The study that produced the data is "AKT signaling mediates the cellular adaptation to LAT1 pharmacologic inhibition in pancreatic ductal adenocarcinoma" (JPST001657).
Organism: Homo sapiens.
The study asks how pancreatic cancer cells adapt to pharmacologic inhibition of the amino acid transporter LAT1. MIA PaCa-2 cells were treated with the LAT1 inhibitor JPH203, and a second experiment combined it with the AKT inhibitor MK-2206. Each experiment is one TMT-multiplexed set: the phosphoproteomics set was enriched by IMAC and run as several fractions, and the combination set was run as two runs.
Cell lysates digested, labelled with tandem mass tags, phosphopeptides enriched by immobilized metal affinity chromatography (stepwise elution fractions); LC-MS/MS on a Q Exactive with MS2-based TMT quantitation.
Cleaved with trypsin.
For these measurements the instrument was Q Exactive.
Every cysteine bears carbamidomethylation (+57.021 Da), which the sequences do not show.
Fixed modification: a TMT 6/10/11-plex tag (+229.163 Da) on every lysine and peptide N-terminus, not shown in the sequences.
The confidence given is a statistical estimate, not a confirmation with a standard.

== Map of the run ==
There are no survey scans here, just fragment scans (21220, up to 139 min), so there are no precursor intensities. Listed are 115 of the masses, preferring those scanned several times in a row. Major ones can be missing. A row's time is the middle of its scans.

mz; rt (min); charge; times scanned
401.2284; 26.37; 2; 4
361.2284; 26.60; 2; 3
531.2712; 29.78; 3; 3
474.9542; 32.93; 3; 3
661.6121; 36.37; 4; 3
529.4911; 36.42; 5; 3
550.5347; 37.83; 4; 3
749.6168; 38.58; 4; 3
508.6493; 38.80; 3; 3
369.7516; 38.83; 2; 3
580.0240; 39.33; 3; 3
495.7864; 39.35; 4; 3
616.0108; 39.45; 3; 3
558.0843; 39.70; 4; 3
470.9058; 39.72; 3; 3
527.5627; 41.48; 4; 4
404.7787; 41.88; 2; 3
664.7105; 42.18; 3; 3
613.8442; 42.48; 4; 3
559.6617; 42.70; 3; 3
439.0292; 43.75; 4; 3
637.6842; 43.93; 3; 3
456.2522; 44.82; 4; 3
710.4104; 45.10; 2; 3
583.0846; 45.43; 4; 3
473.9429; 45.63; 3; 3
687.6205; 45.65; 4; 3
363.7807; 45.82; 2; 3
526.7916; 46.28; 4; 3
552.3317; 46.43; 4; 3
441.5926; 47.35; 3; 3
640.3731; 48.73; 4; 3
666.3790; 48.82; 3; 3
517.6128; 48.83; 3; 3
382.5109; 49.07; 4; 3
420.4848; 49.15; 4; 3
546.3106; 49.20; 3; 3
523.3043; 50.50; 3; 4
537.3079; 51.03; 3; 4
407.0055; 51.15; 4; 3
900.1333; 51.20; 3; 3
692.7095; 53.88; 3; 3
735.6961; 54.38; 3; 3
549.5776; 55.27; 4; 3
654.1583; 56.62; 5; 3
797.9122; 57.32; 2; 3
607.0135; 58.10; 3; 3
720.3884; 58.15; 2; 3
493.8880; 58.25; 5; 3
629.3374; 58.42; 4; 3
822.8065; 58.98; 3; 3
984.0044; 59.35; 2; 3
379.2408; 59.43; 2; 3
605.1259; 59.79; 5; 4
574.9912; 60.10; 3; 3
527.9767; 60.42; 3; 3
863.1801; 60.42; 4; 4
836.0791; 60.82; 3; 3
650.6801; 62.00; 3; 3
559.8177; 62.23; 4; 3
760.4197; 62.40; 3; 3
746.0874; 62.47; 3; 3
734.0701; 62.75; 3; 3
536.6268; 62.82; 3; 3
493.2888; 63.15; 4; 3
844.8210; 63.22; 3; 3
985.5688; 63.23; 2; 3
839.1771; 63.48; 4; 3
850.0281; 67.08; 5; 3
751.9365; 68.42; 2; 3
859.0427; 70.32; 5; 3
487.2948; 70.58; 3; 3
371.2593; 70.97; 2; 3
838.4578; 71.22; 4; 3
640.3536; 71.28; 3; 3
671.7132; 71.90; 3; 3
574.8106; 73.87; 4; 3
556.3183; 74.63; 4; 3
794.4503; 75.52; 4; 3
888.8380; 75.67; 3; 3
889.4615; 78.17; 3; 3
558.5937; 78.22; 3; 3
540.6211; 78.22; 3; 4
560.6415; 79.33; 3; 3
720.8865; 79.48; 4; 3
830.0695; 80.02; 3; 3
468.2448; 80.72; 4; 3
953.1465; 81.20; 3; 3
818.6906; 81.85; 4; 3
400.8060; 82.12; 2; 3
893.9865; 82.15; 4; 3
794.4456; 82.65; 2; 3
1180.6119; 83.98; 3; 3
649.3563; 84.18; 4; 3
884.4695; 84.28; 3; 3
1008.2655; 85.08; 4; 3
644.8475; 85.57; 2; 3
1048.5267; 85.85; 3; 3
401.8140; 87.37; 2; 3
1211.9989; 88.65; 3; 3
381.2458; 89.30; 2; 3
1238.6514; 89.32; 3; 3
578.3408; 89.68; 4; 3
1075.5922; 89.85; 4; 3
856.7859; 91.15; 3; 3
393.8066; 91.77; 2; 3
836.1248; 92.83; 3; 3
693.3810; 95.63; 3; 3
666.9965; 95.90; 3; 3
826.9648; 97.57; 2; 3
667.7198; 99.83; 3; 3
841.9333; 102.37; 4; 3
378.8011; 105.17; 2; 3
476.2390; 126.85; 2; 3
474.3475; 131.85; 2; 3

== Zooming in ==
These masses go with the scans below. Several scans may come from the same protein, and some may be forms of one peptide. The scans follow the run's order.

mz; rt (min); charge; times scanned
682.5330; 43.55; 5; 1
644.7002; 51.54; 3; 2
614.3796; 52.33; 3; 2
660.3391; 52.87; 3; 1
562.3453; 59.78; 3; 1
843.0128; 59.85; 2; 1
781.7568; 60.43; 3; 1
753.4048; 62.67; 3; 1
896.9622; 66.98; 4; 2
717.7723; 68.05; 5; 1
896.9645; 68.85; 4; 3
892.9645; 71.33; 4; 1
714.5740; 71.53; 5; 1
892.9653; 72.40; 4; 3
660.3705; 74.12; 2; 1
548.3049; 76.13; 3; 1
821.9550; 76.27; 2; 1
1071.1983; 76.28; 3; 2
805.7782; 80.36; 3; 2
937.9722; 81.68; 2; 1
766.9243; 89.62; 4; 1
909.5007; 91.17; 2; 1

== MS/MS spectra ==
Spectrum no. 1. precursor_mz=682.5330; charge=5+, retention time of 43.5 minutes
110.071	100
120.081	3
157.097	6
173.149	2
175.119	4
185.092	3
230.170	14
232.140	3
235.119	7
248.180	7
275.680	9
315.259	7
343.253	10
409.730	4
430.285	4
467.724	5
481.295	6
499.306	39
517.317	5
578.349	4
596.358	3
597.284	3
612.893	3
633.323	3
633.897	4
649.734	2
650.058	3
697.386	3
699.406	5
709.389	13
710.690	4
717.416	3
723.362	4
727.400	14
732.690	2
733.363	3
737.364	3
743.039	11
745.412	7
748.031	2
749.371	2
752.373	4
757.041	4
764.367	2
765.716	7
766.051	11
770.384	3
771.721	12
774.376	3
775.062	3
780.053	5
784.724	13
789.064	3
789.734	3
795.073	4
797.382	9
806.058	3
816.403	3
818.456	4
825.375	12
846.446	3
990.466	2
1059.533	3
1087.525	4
Call: unknown

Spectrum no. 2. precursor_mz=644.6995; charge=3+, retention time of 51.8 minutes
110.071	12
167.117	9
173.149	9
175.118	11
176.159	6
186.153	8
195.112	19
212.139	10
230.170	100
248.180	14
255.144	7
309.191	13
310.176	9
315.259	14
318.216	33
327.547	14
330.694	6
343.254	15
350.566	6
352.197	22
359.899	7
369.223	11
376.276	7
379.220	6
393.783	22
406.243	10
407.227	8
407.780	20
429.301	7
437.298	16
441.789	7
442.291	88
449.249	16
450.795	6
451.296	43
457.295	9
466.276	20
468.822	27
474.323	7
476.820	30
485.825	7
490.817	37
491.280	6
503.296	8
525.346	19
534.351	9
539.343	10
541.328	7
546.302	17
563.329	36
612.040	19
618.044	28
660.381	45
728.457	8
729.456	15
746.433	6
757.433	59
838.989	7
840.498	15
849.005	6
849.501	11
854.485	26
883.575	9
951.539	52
Call: LGGKS(+79.97)PPPPPPPPR
Certainty: firm
Identified fragments: 167.117 is int PP-28; 175.118 is y1; 195.112 is int PP; 230.170 is whole tag; 255.144 is y2-17; 315.259 is a1; 330.694 is y6^2; 343.254 is b1; 352.197 is y3-17; 369.223 is y3; 379.220 is y7^2; 407.780 is b4^2; 429.301 is a3; 442.291 is b5-98^2; 449.249 is y4-17; 457.295 is b3; 466.276 is y4; 490.817 is b6-98^2; 491.280 is b5^2; 539.343 is b7-98^2; 546.302 is y5-17; 563.329 is y5; 612.040 is precursor-98^3; 660.381 is y6; 746.433 is y13-98^2; 757.433 is y7; 854.485 is y8; 883.575 is b5-98; 951.539 is y9

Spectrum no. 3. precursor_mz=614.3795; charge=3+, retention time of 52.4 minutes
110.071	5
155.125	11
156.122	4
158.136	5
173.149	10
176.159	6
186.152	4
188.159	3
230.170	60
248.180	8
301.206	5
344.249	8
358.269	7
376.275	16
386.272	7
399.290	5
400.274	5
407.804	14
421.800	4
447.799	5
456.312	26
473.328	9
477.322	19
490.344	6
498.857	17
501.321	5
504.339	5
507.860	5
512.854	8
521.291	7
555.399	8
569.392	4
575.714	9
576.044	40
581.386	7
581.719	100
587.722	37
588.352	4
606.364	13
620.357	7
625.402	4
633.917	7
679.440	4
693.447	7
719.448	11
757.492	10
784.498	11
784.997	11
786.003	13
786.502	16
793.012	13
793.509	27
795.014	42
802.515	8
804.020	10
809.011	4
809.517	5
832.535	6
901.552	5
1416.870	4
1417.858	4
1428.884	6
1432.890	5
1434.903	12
Call: RKVS(+79.97)IIETK
Certainty: firm
Identified fragments: 230.170 is whole tag; 376.275 is y1; 386.272 is b1; 421.800 is b3^2; 456.312 is b4-98^2; 477.322 is y2; 512.854 is b5-98^2; 569.392 is b6-98^2; 581.719 is precursor-98^3; 588.352 is y3-18; 606.364 is y3; 633.917 is b7-98^2; 679.440 is y8-98^2; 719.448 is y4; 832.535 is y5; 901.552 is y6-98

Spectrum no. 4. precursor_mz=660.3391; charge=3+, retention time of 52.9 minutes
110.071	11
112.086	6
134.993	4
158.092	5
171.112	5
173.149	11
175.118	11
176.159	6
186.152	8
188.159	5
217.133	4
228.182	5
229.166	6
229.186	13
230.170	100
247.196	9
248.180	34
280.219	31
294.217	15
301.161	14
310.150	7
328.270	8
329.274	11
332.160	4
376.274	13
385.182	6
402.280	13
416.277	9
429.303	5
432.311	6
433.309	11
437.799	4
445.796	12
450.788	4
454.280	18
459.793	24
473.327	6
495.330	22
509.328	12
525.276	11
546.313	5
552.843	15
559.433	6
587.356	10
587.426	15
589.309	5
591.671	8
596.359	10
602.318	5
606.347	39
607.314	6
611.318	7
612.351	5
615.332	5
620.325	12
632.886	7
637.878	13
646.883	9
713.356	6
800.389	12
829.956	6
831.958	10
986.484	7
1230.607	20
Call: KPFSVSST(+79.97)PTM(+15.99)SR
Certainty: tentative
Also possible: KPFSVSS(+79.97)TPTM(+15.99)SR, speculative; KPFSVSSTPTM(+15.99)S(+79.97)R, speculative; KPFSVSSTPT(+79.97)M(+15.99)SR, speculative
Identified fragments for the leading candidate: 112.086 is imm(R-17); 158.092 is y1-17; 175.118 is y1; 230.170 is whole tag; 294.217 is b1^2; 416.277 is b3^2; 450.788 is b4-18^2; 459.793 is b4^2; 509.328 is b5^2; 552.843 is b6^2; 559.433 is a1; 587.356 is b7-18^2; 587.426 is b1; 596.359 is b7^2; 637.878 is b8-98^2

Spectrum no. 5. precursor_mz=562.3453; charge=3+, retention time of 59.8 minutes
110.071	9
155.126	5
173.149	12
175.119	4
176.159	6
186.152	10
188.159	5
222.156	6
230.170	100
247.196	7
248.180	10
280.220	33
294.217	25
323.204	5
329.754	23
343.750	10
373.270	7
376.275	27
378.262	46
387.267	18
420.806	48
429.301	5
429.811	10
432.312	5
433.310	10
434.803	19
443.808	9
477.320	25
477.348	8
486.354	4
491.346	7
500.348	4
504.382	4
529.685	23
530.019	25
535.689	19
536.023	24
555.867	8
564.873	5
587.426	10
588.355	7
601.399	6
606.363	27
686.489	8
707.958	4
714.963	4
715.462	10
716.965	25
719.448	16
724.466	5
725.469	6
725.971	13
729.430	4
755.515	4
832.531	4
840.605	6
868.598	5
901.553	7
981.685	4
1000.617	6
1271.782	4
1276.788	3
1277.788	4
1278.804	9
Compared with scan 3, this peptide measures about 156.10 Da lighter. The peaks in common include scan 3's y1, y2, y3, y4 and y5. Shifted by that mass, divided by the ion's charge: scan 3's b3^2 to 343.750 (b2^2 here).
Call: KVS(+79.97)IIETK
Certainty: firm
Identified fragments: 230.170 is whole tag; 294.217 is b1^2; 343.750 is b2^2; 376.275 is y1; 378.262 is b3-98^2; 434.803 is b4-98^2; 477.320 is y2; 491.346 is b5-98^2; 529.685 is precursor-98^3; 530.019 is precursor-98^3 M+1; 555.867 is b6-98^2; 587.426 is b1; 588.355 is y3-18; 606.363 is y3; 686.489 is b2; 719.448 is y4; 755.515 is b3-98; 832.531 is y5; 868.598 is b4-98; 901.553 is y6-98; 981.685 is b5-98; 1000.617 is y7-98

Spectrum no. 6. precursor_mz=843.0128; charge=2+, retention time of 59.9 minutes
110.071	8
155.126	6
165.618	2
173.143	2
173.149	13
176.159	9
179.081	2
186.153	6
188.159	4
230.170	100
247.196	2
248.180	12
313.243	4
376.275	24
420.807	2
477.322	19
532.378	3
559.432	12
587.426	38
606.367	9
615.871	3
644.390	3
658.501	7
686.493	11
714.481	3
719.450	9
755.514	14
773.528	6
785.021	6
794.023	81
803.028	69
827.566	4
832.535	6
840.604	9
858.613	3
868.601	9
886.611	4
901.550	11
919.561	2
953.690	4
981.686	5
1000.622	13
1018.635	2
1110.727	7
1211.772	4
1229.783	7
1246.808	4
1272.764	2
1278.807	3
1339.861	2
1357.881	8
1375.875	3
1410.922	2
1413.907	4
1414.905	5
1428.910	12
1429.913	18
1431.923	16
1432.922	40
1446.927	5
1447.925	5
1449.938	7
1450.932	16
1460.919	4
The same neutral mass as scan 5, at another charge and at about the same time. Recurring here: that scan's b1, b2, y1, y2, y3, y4 and y5.
Call: KVS(+79.97)IIETK
Certainty: firm
Identified fragments: 230.170 is whole tag; 376.275 is y1; 477.322 is y2; 559.432 is a1; 587.426 is b1; 606.367 is y3; 658.501 is a2; 686.493 is b2; 719.450 is y4; 755.514 is b3-98; 794.023 is precursor-98^2; 832.535 is y5; 868.601 is b4-98; 901.550 is y6-98; 981.686 is b5-98; 1000.622 is y7-98; 1110.727 is b6-98; 1211.772 is b7-98

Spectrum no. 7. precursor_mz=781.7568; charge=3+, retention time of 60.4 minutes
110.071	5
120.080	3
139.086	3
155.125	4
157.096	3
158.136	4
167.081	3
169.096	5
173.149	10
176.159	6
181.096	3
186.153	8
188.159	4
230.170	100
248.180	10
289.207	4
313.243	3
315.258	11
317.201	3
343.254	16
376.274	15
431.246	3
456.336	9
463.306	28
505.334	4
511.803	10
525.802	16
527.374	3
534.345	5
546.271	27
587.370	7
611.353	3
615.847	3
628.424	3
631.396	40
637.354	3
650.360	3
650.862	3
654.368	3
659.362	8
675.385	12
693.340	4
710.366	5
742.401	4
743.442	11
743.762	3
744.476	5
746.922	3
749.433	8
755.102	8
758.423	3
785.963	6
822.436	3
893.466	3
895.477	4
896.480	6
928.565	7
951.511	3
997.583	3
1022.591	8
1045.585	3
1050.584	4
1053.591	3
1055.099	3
Call: SGGDFKPTS(+79.97)PSLPASK
Certainty: tentative
Also possible: SGGDFKPT(+79.97)SPSLPASK, tentative
Identified fragments for the leading candidate: 120.080 is imm(F); 230.170 is whole tag; 289.207 is a1; 317.201 is b1; 376.274 is y1; 431.246 is b3; 463.306 is y2; 525.802 is b6^2; 534.345 is y3; 546.271 is b4; 615.847 is b8-18^2; 631.396 is y4; 659.362 is b9-98^2; 693.340 is b5; 744.476 is y5; 928.565 is y7; 997.583 is y8-98

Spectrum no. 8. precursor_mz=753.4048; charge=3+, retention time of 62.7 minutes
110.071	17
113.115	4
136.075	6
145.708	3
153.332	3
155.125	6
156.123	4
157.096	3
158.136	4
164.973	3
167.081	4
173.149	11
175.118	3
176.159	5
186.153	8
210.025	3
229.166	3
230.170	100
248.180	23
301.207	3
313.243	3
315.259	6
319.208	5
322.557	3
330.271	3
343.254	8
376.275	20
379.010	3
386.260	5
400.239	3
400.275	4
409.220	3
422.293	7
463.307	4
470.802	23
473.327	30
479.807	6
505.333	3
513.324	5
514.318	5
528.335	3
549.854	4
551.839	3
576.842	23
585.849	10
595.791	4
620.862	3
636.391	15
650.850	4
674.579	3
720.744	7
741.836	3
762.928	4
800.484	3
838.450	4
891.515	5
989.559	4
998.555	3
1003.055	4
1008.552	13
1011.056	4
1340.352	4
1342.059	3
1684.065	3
Call: LGNKSPN(+0.98)GIS(+79.97)DYPK
Certainty: fair
Also possible: LGNKS(+79.97)PNGISDYPK selected as M+1, speculative
Identified fragments for the leading candidate: 136.075 is imm(Y); 230.170 is whole tag; 315.259 is a1; 343.254 is b1; 376.275 is y1; 400.275 is b2; 470.802 is b5-18^2; 473.327 is y2; 479.807 is b5^2; 514.318 is b3; 528.335 is b6^2; 576.842 is b7-18^2; 585.849 is b7^2; 636.391 is y3; 720.744 is precursor-98^3; 762.928 is b11-98^2

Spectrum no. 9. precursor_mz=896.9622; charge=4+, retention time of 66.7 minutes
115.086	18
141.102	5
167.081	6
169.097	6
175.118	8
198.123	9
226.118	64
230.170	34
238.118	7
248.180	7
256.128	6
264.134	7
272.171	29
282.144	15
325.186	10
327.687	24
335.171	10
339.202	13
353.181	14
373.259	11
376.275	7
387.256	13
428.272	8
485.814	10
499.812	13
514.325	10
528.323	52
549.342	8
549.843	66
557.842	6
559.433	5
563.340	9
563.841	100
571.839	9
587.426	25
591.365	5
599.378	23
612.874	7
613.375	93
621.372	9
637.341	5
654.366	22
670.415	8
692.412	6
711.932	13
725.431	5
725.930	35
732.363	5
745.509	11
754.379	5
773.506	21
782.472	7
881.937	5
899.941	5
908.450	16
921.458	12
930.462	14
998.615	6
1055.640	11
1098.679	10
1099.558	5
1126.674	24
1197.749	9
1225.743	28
Call: KWPQGAVPQLPPSAPATSEM(+15.99)TTT(+79.97)PERPR
Certainty: tentative
Also possible: KWPQGAVPQLPPSAPATS(+79.97)EM(+15.99)TTTPERPR, speculative; KWPQGAVPQLPPS(+79.97)APATSEM(+15.99)TTTPERPR, speculative; KWPQGAVPQLPPSAPATSEM(+15.99)TT(+79.97)TPERPR, speculative
Identified fragments for the leading candidate: 141.102 is int AP-28; 169.097 is int AP; 175.118 is y1; 198.123 is int PQ-28; 226.118 is int PQ; 230.170 is whole tag; 238.118 is int PSA-18; 256.128 is int PSA; 264.134 is int PPS-18; 272.171 is y2; 282.144 is int PPS; 325.186 is int VPQ; 327.687 is y5^2; 339.202 is int PQL; 353.181 is int PPSA; 387.256 is b2^2; 428.272 is y3; 499.812 is b4^2; 528.323 is b5^2; 559.433 is a1; 563.841 is b6^2; 587.426 is b1; 613.375 is b7^2; 637.341 is y5-17; 654.366 is y5; 725.930 is b9^2; 745.509 is a2; 773.506 is b2; 782.472 is b10^2; 998.615 is b4; 1055.640 is b5; 1098.679 is a6; 1126.674 is b6; 1197.749 is a7; 1225.743 is b7

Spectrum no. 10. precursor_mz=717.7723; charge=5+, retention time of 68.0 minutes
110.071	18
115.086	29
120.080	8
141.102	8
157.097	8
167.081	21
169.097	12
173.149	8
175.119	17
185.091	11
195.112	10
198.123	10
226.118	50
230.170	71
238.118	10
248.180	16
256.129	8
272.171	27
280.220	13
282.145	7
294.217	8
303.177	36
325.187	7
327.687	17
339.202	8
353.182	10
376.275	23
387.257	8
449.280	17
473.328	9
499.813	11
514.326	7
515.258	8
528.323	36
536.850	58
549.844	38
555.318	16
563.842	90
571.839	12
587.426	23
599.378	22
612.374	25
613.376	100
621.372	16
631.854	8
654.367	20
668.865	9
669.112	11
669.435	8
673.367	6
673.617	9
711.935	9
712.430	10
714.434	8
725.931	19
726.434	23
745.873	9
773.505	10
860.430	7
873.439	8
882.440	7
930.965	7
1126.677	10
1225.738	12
Call: KWPQGAVPQLPPSAPATSEM(+15.99)TTT(+79.97)PERPR
Certainty: tentative
Also possible: KWPQGAVPQLPPSAPATS(+79.97)EM(+15.99)TTTPERPR, speculative; KWPQGAVPQLPPS(+79.97)APATSEM(+15.99)TTTPERPR, speculative; KWPQGAVPQLPPSAPATSEM(+15.99)TT(+79.97)TPERPR, speculative
Identified fragments for the leading candidate: 175.119 is y1; 230.170 is whole tag; 238.118 is int PSA-18; 256.129 is int PSA; 272.171 is y2; 282.145 is int PPS; 294.217 is b1^2; 325.187 is int VPQ; 327.687 is y5^2; 339.202 is int PQL; 353.182 is int PPSA; 387.257 is b2^2; 499.813 is b4^2; 528.323 is b5^2; 563.842 is b6^2; 587.426 is b1; 613.376 is b7^2; 654.367 is y5; 725.931 is b9^2; 726.434 is b9^2 M+1; 773.505 is b2; 1126.677 is b6; 1225.738 is b7

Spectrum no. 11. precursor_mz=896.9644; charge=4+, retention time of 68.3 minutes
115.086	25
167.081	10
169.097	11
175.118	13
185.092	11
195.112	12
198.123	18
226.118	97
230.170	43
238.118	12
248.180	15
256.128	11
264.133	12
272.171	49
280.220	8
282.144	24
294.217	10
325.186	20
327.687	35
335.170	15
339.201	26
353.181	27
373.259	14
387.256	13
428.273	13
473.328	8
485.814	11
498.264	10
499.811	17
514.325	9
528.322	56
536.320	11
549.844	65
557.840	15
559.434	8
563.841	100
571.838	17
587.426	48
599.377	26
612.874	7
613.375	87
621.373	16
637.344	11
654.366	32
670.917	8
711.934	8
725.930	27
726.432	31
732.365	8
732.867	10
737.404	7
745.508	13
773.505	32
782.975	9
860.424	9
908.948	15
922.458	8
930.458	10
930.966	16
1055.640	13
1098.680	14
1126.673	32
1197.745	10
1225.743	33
Call: KWPQGAVPQLPPSAPATSEM(+15.99)TTT(+79.97)PERPR
Certainty: fair
Identified fragments: 167.081 is int PS-18; 169.097 is int AP; 175.118 is y1; 185.092 is int PS; 195.112 is int PP; 198.123 is int PQ-28; 226.118 is int PQ; 230.170 is whole tag; 238.118 is int PSA-18; 256.128 is int PSA; 264.133 is int PPS-18; 272.171 is y2; 282.144 is int PPS; 294.217 is b1^2; 325.186 is int VPQ; 327.687 is y5^2; 339.201 is int PQL; 353.181 is int PPSA; 387.256 is b2^2; 428.273 is y3; 499.811 is b4^2; 528.322 is b5^2; 559.434 is a1; 563.841 is b6^2; 587.426 is b1; 613.375 is b7^2; 637.344 is y5-17; 654.366 is y5; 725.930 is b9^2; 726.432 is b9^2 M+1; 737.404 is y6-98; 745.508 is a2; 773.505 is b2; 1055.640 is b5; 1098.680 is a6; 1126.673 is b6; 1197.745 is a7; 1225.743 is b7

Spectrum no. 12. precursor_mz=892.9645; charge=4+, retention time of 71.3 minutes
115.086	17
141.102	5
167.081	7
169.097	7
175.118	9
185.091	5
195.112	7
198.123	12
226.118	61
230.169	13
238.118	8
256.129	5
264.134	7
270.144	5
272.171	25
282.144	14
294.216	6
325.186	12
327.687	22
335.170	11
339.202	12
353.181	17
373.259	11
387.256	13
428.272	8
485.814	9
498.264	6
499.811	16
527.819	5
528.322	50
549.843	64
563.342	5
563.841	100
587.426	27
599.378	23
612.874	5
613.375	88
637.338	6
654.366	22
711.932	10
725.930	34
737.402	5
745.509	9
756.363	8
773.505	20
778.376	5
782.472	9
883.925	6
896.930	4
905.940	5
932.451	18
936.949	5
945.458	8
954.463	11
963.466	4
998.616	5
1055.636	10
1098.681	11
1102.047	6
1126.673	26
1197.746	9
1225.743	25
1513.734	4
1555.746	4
Call: KWPQGAVPQLPPSAPATSEMTTT(+79.97)PERPR
Certainty: good
Identified fragments: 141.102 is int AP-28; 167.081 is int PS-18; 169.097 is int AP; 175.118 is y1; 185.091 is int PS; 195.112 is int PP; 198.123 is int PQ-28; 226.118 is int PQ; 230.169 is whole tag; 238.118 is int PSA-18; 256.129 is int PSA; 264.134 is int PPS-18; 270.144 is int PAT; 272.171 is y2; 282.144 is int PPS; 294.216 is b1^2; 325.186 is int VPQ; 327.687 is y5^2; 339.202 is int PQL; 353.181 is int PPSA; 387.256 is b2^2; 428.272 is y3; 499.811 is b4^2; 528.322 is b5^2; 563.841 is b6^2; 587.426 is b1; 613.375 is b7^2; 637.338 is y5-17; 654.366 is y5; 725.930 is b9^2; 737.402 is y6-98; 745.509 is a2; 773.505 is b2; 778.376 is y14-98^2; 782.472 is b10^2; 905.940 is y17-98^2; 954.463 is y18-98^2; 998.616 is b4; 1055.636 is b5; 1098.681 is a6; 1126.673 is b6; 1197.746 is a7; 1225.743 is b7; 1555.746 is y14-98

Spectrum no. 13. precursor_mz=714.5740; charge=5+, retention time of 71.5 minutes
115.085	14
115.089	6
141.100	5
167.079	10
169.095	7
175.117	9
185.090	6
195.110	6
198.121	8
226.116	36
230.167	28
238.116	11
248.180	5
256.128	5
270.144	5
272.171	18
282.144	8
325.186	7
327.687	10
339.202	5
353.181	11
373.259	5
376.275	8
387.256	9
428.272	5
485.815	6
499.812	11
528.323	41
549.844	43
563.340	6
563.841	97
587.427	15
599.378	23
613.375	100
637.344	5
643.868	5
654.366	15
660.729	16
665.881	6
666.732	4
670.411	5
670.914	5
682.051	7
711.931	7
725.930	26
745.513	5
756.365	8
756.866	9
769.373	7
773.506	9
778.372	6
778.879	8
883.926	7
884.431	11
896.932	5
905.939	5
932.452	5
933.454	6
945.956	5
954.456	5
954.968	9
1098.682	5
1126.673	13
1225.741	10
Same neutral mass as scan 12, at another charge and at about the same time. Shared peaks include that scan's b7, b7^2, b9^2, y1, y2, y3, y5 and y5^2.
Call: KWPQGAVPQLPPSAPATSEMTTT(+79.97)PERPR
Certainty: tentative
Also possible: KWPQGAVPQLPPSAPATSEMTT(+79.97)TPERPR, speculative; KWPQGAVPQLPPSAPATS(+79.97)EMTTTPERPR, speculative; KWPQGAVPQLPPSAPATSEMT(+79.97)TTPERPR, speculative
Identified fragments for the leading candidate: 175.117 is y1; 185.090 is int PS; 195.110 is int PP; 198.121 is int PQ-28; 226.116 is int PQ; 230.167 is whole tag; 238.116 is int PSA-18; 256.128 is int PSA; 270.144 is int PAT; 272.171 is y2; 282.144 is int PPS; 325.186 is int VPQ; 327.687 is y5^2; 339.202 is int PQL; 353.181 is int PPSA; 387.256 is b2^2; 428.272 is y3; 499.812 is b4^2; 528.323 is b5^2; 563.841 is b6^2; 587.427 is b1; 613.375 is b7^2; 637.344 is y5-17; 654.366 is y5; 725.930 is b9^2; 745.513 is a2; 773.506 is b2; 778.372 is y14-98^2; 778.879 is y14-98^2 M+1; 905.939 is y17-98^2; 954.456 is y18-98^2; 1098.682 is a6; 1126.673 is b6; 1225.741 is b7

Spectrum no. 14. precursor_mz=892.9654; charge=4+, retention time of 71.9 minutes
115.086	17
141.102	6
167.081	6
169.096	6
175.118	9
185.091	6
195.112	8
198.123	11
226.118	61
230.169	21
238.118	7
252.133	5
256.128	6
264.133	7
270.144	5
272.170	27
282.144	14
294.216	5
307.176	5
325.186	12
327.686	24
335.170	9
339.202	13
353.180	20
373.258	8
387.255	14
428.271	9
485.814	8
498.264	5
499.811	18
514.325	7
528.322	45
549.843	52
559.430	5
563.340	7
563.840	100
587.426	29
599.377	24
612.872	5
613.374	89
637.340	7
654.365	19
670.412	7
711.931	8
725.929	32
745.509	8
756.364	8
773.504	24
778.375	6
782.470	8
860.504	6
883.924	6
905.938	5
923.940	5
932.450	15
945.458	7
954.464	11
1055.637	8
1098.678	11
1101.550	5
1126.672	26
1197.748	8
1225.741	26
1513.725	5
Same precursor as scan 12. Shared peaks include scan 12's b7^2, b9^2, b10^2, y1, y2, y3, y5 and y5^2.
Call: KWPQGAVPQLPPSAPATSEMTTT(+79.97)PERPR
Certainty: tentative
Also possible: KWPQGAVPQLPPSAPATSEMTT(+79.97)TPERPR, speculative; KWPQGAVPQLPPSAPATS(+79.97)EMTTTPERPR, speculative; KWPQGAVPQLPPSAPATSEMT(+79.97)TTPERPR, speculative
Identified fragments for the leading candidate: 141.102 is int AP-28; 167.081 is int PS-18; 169.096 is int AP; 175.118 is y1; 185.091 is int PS; 195.112 is int PP; 198.123 is int PQ-28; 226.118 is int PQ; 230.169 is whole tag; 238.118 is int PSA-18; 252.133 is int PAT-18; 256.128 is int PSA; 264.133 is int PPS-18; 270.144 is int PAT; 272.170 is y2; 282.144 is int PPS; 294.216 is b1^2; 325.186 is int VPQ; 327.686 is y5^2; 339.202 is int PQL; 353.180 is int PPSA; 387.255 is b2^2; 428.271 is y3; 499.811 is b4^2; 528.322 is b5^2; 559.430 is a1; 563.840 is b6^2; 587.426 is b1; 613.374 is b7^2; 637.340 is y5-17; 654.365 is y5; 725.929 is b9^2; 745.509 is a2; 773.504 is b2; 778.375 is y14-98^2; 782.470 is b10^2; 905.938 is y17-98^2; 954.464 is y18-98^2; 1055.637 is b5; 1098.678 is a6; 1126.672 is b6; 1197.748 is a7; 1225.741 is b7

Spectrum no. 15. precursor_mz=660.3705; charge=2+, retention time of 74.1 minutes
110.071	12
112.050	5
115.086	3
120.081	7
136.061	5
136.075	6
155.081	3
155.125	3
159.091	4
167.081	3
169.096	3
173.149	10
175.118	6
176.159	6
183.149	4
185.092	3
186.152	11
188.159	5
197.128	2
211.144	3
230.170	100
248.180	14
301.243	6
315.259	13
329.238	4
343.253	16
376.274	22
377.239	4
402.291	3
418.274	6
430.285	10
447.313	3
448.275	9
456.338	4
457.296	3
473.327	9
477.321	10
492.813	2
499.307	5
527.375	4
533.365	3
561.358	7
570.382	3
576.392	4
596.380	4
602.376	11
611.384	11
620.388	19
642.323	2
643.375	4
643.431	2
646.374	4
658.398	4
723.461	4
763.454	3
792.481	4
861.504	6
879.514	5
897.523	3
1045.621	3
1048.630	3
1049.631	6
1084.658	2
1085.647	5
Call: LSS(+79.97)FVTK
Certainty: firm
Identified fragments: 120.081 is imm(F); 230.170 is whole tag; 315.259 is a1; 343.253 is b1; 376.274 is y1; 402.291 is a2; 430.285 is b2; 477.321 is y2; 499.307 is b3-98; 576.392 is y3; 611.384 is precursor-98^2; 646.374 is b4-98; 723.461 is y4; 792.481 is y5-98; 879.514 is y6-98

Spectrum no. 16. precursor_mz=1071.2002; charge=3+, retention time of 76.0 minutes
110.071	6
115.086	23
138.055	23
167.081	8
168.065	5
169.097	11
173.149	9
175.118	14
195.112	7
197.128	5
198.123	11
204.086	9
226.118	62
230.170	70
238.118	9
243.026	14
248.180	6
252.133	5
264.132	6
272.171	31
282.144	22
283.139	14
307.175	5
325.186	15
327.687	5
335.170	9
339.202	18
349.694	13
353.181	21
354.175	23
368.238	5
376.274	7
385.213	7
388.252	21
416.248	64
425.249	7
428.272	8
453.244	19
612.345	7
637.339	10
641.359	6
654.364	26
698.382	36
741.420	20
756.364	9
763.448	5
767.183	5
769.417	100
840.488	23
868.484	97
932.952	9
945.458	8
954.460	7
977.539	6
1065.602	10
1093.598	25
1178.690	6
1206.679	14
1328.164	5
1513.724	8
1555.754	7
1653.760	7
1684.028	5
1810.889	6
Relative to scan 12, the neutral mass is about 357.25 Da lighter. Shared peaks include that scan's y1, y2, y3, y5 and y5^2. Shifted by that mass: that scan's b2 to 416.248 (b1 here), b4 to 641.359 (b3 here), b5 to 698.382 (b4 here), b6 to 769.417 (b5 here), b7 to 868.484 (b6 here).
Call: WPQGAVPQLPPSAPATSEMTTT(+79.97)PERPR
Certainty: tentative
Also possible: WPQGAVPQLPPSAPATSEMTT(+79.97)TPERPR, speculative; WPQGAVPQLPPSAPATSEMT(+79.97)TTPERPR, speculative; WPQGAVPQLPPSAPATS(+79.97)EMTTTPERPR, speculative
Identified fragments for the leading candidate: 169.097 is int AP; 175.118 is y1; 195.112 is int PP; 197.128 is int VP; 198.123 is int PQ-28; 226.118 is int PQ; 230.170 is whole tag; 264.132 is int PPS-18; 272.171 is y2; 282.144 is int PPS; 283.139 is int PQG; 325.186 is int VPQ; 327.687 is y5^2; 339.202 is int PQL; 353.181 is int PPSA; 354.175 is int PQGA; 388.252 is a1; 416.248 is b1; 428.272 is y3; 453.244 is int PQGAV; 637.339 is y5-17; 641.359 is b3; 654.364 is y5; 698.382 is b4; 741.420 is a5; 769.417 is b5; 840.488 is a6; 868.484 is b6; 954.460 is y18-98^2; 1065.602 is a8; 1093.598 is b8; 1178.690 is a9; 1206.679 is b9; 1555.754 is y14-98

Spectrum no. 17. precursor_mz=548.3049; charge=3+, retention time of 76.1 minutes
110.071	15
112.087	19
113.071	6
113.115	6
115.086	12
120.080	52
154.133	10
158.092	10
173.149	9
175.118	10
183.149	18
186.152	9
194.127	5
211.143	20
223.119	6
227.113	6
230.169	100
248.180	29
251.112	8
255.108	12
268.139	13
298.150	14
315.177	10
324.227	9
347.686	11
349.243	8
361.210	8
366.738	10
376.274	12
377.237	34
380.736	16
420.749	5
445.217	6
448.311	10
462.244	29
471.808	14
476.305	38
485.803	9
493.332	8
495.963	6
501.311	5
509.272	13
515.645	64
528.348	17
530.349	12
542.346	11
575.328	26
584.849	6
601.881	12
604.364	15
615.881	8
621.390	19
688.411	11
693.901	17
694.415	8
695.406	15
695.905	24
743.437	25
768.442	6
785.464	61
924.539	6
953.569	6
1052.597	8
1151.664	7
Call: FVQRPLLFAS(+79.97)R
Certainty: firm
Identified fragments: 112.087 is imm(R-17); 120.080 is imm(F); 158.092 is y1-17; 175.118 is y1; 183.149 is int PL-28; 211.143 is int PL; 230.169 is whole tag; 315.177 is y3-98; 324.227 is int PLL; 349.243 is a1; 377.237 is b1; 380.736 is b4^2; 420.749 is b5-17^2; 448.311 is a2; 462.244 is y4-98; 476.305 is b2; 485.803 is b6^2; 515.645 is precursor-98^3; 542.346 is b7^2; 575.328 is y5-98; 584.849 is y10-98^2; 604.364 is b3; 615.881 is b8^2; 688.411 is y6-98; 743.437 is b4-17; 785.464 is y7-98; 953.569 is b6-17

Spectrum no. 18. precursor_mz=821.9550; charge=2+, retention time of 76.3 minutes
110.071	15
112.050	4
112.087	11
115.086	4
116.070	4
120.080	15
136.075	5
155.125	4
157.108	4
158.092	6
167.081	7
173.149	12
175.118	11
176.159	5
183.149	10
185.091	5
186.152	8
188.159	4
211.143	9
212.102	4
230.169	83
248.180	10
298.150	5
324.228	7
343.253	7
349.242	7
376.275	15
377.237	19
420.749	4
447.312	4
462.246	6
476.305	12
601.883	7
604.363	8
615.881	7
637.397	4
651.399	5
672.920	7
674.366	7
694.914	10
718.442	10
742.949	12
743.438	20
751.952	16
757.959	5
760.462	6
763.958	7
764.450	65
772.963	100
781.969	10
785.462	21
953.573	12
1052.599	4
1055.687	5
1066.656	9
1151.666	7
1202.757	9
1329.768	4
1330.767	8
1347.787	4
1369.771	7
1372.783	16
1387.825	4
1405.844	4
The same neutral mass as scan 17, at another charge and at about the same time. The peaks in common include that scan's b1, b2, b3, b8^2 and y1.
Call: FVQRPLLFAS(+79.97)R
Certainty: firm
Identified fragments: 112.087 is imm(R-17); 120.080 is imm(F); 157.108 is y1-18; 158.092 is y1-17; 175.118 is y1; 230.169 is whole tag; 324.228 is int PLL; 349.242 is a1; 377.237 is b1; 420.749 is b5-17^2; 462.246 is y4-98; 476.305 is b2; 604.363 is b3; 615.881 is b8^2; 651.399 is b9^2; 743.438 is b4-17; 760.462 is b4; 772.963 is precursor-98^2; 785.462 is y7-98; 953.573 is b6-17; 1066.656 is b7-17

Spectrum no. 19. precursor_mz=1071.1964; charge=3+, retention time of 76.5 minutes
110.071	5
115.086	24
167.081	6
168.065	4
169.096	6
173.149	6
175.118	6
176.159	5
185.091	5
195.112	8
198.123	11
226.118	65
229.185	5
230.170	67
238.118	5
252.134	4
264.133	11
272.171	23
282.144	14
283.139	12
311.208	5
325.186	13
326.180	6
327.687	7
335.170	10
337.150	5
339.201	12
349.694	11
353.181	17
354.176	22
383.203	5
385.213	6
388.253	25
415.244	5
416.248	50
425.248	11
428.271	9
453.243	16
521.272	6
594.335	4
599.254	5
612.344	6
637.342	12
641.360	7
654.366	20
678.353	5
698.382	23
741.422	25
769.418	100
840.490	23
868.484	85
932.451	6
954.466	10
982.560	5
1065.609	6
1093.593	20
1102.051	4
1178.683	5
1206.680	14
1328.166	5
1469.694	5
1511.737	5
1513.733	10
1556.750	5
Against scan 12, this peptide measures about 357.26 Da lighter. Shared peaks include scan 12's y1, y2, y3, y5 and y5^2. Moved by the same mass: scan 12's b2 to 416.248 (b1 here), b4 to 641.360 (b3 here), b5 to 698.382 (b4 here), b6 to 769.418 (b5 here), b7 to 868.484 (b6 here).
Call: WPQGAVPQLPPSAPATSEMTTT(+79.97)PERPR
Certainty: tentative
Also possible: WPQGAVPQLPPSAPATSEMT(+79.97)TTPERPR, speculative; WPQGAVPQLPPSAPATSEMTT(+79.97)TPERPR, speculative; WPQGAVPQLPPSAPATS(+79.97)EMTTTPERPR, speculative
Identified fragments for the leading candidate: 167.081 is int PS-18; 169.096 is int AP; 175.118 is y1; 185.091 is int PS; 195.112 is int PP; 198.123 is int PQ-28; 226.118 is int PQ; 230.170 is whole tag; 264.133 is int PPS-18; 272.171 is y2; 282.144 is int PPS; 283.139 is int PQG; 325.186 is int VPQ; 327.687 is y5^2; 339.201 is int PQL; 353.181 is int PPSA; 354.176 is int PQGA; 383.203 is int PER; 388.253 is a1; 416.248 is b1; 428.271 is y3; 453.243 is int PQGAV; 521.272 is int PPSAPA; 637.342 is y5-17; 641.360 is b3; 654.366 is y5; 698.382 is b4; 741.422 is a5; 769.418 is b5; 840.490 is a6; 868.484 is b6; 954.466 is y18-98^2; 1093.593 is b8; 1178.683 is a9; 1206.680 is b9

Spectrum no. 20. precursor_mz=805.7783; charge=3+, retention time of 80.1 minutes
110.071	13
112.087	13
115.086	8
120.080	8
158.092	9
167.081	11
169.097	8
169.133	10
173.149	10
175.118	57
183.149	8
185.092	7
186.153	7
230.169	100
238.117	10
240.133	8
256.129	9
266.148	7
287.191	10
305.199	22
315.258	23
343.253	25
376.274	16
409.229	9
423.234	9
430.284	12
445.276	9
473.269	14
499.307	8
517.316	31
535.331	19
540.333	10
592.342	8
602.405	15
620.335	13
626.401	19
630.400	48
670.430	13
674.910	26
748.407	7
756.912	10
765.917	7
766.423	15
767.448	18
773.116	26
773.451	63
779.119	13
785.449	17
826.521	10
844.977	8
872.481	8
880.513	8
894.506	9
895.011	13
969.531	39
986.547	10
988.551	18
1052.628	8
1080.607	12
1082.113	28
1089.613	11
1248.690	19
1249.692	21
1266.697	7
Call: ISSLPVSRPIS(+79.97)PSPSAILER
Certainty: firm
Identified fragments: 112.087 is imm(R-17); 158.092 is y1-17; 175.118 is y1; 230.169 is whole tag; 238.117 is int PSA-18; 256.129 is int PSA; 315.258 is a1; 343.253 is b1; 430.284 is b2; 499.307 is b3-18; 517.316 is b3; 535.331 is b8^2; 602.405 is a4; 630.400 is b4; 674.910 is b11-98^2; 773.116 is precursor-98^3; 773.451 is precursor-98^3 M+1; 785.449 is y7; 826.521 is b6; 872.481 is y8; 894.506 is b16-98^2; 895.011 is b16-98^2 M+1; 969.531 is y9; 1052.628 is b8-17; 1248.690 is y12-98; 1249.692 is y12-98 M+1

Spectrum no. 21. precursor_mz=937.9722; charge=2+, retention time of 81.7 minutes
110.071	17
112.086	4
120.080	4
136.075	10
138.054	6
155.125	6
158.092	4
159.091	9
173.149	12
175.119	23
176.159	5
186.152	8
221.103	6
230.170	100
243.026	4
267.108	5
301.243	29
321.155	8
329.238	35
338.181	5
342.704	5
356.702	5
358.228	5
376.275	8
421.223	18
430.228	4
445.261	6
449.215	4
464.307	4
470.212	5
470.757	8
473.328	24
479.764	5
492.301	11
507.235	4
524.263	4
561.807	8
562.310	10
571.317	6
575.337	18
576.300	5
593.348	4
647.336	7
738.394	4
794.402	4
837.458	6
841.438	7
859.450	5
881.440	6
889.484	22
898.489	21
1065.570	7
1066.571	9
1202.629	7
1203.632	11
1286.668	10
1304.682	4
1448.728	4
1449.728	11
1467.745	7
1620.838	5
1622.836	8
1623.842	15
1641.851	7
Call: VYT(+79.97)HEVVTLWYR
Certainty: firm
Identified fragments: 110.071 is imm(H); 112.086 is imm(R-17); 136.075 is imm(Y); 158.092 is y1-17; 159.091 is imm(W); 175.119 is y1; 230.170 is whole tag; 301.243 is a1; 321.155 is y2-17; 329.238 is b1; 338.181 is y2; 464.307 is a2; 470.757 is b6-98^2; 492.301 is b2; 507.235 is y3-17; 524.263 is y3; 575.337 is b3-98; 738.394 is y5; 837.458 is y6; 841.438 is b5-98; 1065.570 is y8; 1066.571 is y8 M+1; 1202.629 is y9; 1448.728 is y11-98

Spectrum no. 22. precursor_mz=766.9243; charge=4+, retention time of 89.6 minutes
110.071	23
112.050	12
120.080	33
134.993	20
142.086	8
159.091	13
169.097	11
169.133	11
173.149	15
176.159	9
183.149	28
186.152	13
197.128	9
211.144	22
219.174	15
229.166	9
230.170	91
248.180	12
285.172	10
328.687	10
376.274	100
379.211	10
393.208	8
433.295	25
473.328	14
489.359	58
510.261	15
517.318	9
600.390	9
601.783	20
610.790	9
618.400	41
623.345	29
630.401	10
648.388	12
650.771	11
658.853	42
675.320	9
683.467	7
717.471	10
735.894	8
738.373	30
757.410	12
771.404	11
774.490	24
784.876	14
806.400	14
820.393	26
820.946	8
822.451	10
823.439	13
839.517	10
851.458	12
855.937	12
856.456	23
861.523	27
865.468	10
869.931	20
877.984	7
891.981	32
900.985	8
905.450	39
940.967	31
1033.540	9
Call: SLSLASTSRDS(+79.97)PGAVAAPLISGVEIK
Certainty: tentative
Also possible: SLSLAS(+79.97)TSRDSPGAVAAPLISGVEIK, tentative; SLSLAST(+79.97)SRDSPGAVAAPLISGVEIK, speculative; SLSLASTS(+79.97)RDSPGAVAAPLISGVEIK, speculative
Identified fragments for the leading candidate: 169.097 is int AP; 183.149 is int PL-28; 211.144 is int PL; 230.170 is whole tag; 376.274 is y1; 489.359 is y2; 517.318 is b3; 600.390 is y3-18; 618.400 is y3; 630.401 is b4; 658.853 is b11-98^2; 717.471 is y4; 735.894 is b13-98^2; 771.404 is b14-98^2; 774.490 is y5; 784.876 is b13^2; 820.393 is b14^2; 820.946 is b15-98^2; 856.456 is b16-98^2; 861.523 is y6; 869.931 is b15^2; 891.981 is b17-98^2; 900.985 is y16-17^2; 905.450 is b16^2; 940.967 is b17^2

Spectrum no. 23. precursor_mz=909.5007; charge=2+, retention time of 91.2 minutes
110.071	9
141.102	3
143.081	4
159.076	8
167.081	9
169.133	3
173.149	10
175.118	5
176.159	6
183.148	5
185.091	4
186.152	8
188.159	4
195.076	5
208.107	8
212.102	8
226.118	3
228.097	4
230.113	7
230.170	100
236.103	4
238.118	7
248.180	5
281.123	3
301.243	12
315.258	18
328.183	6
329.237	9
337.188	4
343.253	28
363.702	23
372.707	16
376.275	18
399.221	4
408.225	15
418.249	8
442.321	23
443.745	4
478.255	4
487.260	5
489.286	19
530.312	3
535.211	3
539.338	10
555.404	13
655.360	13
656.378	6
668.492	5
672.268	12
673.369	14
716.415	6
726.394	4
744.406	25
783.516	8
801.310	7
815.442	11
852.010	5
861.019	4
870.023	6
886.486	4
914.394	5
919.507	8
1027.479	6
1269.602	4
Call: IVLLDS(+79.97)SLEYK
Certainty: tentative
Also possible: IVLLDSS(+79.97)LEYK, speculative
Identified fragments for the leading candidate: 230.170 is whole tag; 315.258 is a1; 343.253 is b1; 376.275 is y1; 442.321 is b2; 539.338 is y2; 555.404 is b3; 668.492 is b4; 783.516 is b5

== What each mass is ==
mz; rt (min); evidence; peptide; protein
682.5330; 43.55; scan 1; unknown; -
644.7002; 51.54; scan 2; LGGKS(+79.97)PPPPPPPPR; KIAA1217
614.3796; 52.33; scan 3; RKVS(+79.97)IIETK; SENP2
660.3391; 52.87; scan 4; KPFSVSST(+79.97)PTM(+15.99)SR (site uncertain); TMF1
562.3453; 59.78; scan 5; KVS(+79.97)IIETK; SENP2
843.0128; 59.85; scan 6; KVS(+79.97)IIETK; SENP2
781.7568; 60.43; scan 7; SGGDFKPTS(+79.97)PSLPASK (site uncertain); KIAA1217
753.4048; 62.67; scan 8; LGNKSPN(+0.98)GIS(+79.97)DYPK (modification uncertain); SENP2
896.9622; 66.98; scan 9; KWPQGAVPQLPPSAPATSEM(+15.99)TTT(+79.97)PERPR (uncertain); CAD, if the peptide is right
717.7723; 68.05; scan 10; KWPQGAVPQLPPSAPATSEM(+15.99)TTT(+79.97)PERPR (only a guess); CAD, if the peptide is right
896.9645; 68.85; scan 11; KWPQGAVPQLPPSAPATSEM(+15.99)TTT(+79.97)PERPR (uncertain); CAD, if the peptide is right
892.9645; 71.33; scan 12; KWPQGAVPQLPPSAPATSEMTTT(+79.97)PERPR; CAD
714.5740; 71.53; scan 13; KWPQGAVPQLPPSAPATSEMTTT(+79.97)PERPR (site uncertain); CAD
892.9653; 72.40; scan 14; KWPQGAVPQLPPSAPATSEMTTT(+79.97)PERPR (site uncertain); CAD
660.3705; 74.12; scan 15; LSS(+79.97)FVTK; CAD (or a close relative)
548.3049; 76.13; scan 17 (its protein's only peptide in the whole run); FVQRPLLFAS(+79.97)R; GPR39 (rests on one peptide)
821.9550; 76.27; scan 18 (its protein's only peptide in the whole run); FVQRPLLFAS(+79.97)R; GPR39 (rests on one peptide)
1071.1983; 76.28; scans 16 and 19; WPQGAVPQLPPSAPATSEMTTT(+79.97)PERPR (site uncertain); CAD
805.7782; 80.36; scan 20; ISSLPVSRPIS(+79.97)PSPSAILER; KIAA1217
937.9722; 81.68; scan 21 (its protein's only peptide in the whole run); VYT(+79.97)HEVVTLWYR; CDK1 (rests on one peptide)
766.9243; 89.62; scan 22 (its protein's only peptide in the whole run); SLSLASTSRDS(+79.97)PGAVAAPLISGVEIK (site uncertain); VPS13D (rests on one peptide)
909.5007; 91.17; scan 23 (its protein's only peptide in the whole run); IVLLDS(+79.97)SLEYK (site uncertain); CCT3 (rests on one peptide)

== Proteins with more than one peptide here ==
- Scans 2, 7 and 20: 3 peptides of Sickle tail protein homolog (KIAA1217, Q5T5P2). These scans cover residues 351-370, 1040-1053 and 1786-1801 of its 1943 residues.
- Scans 3, 5, 6 and 8: 3 peptides of Sentrin-specific protease 2 (SENP2, Q9HC62). These scans cover residues 119-132 and 341-349 of its 589 residues.
- Scans 12, 13, 14, 15, 16 and 19: 3 peptides of Multifunctional protein CAD (CAD, P27708). These scans cover residues 1405-1411 and 1811-1838 of its 2225 residues. 1 of the peptides could also come from a close relative. Scans 9, 10 and 11 may belong here too.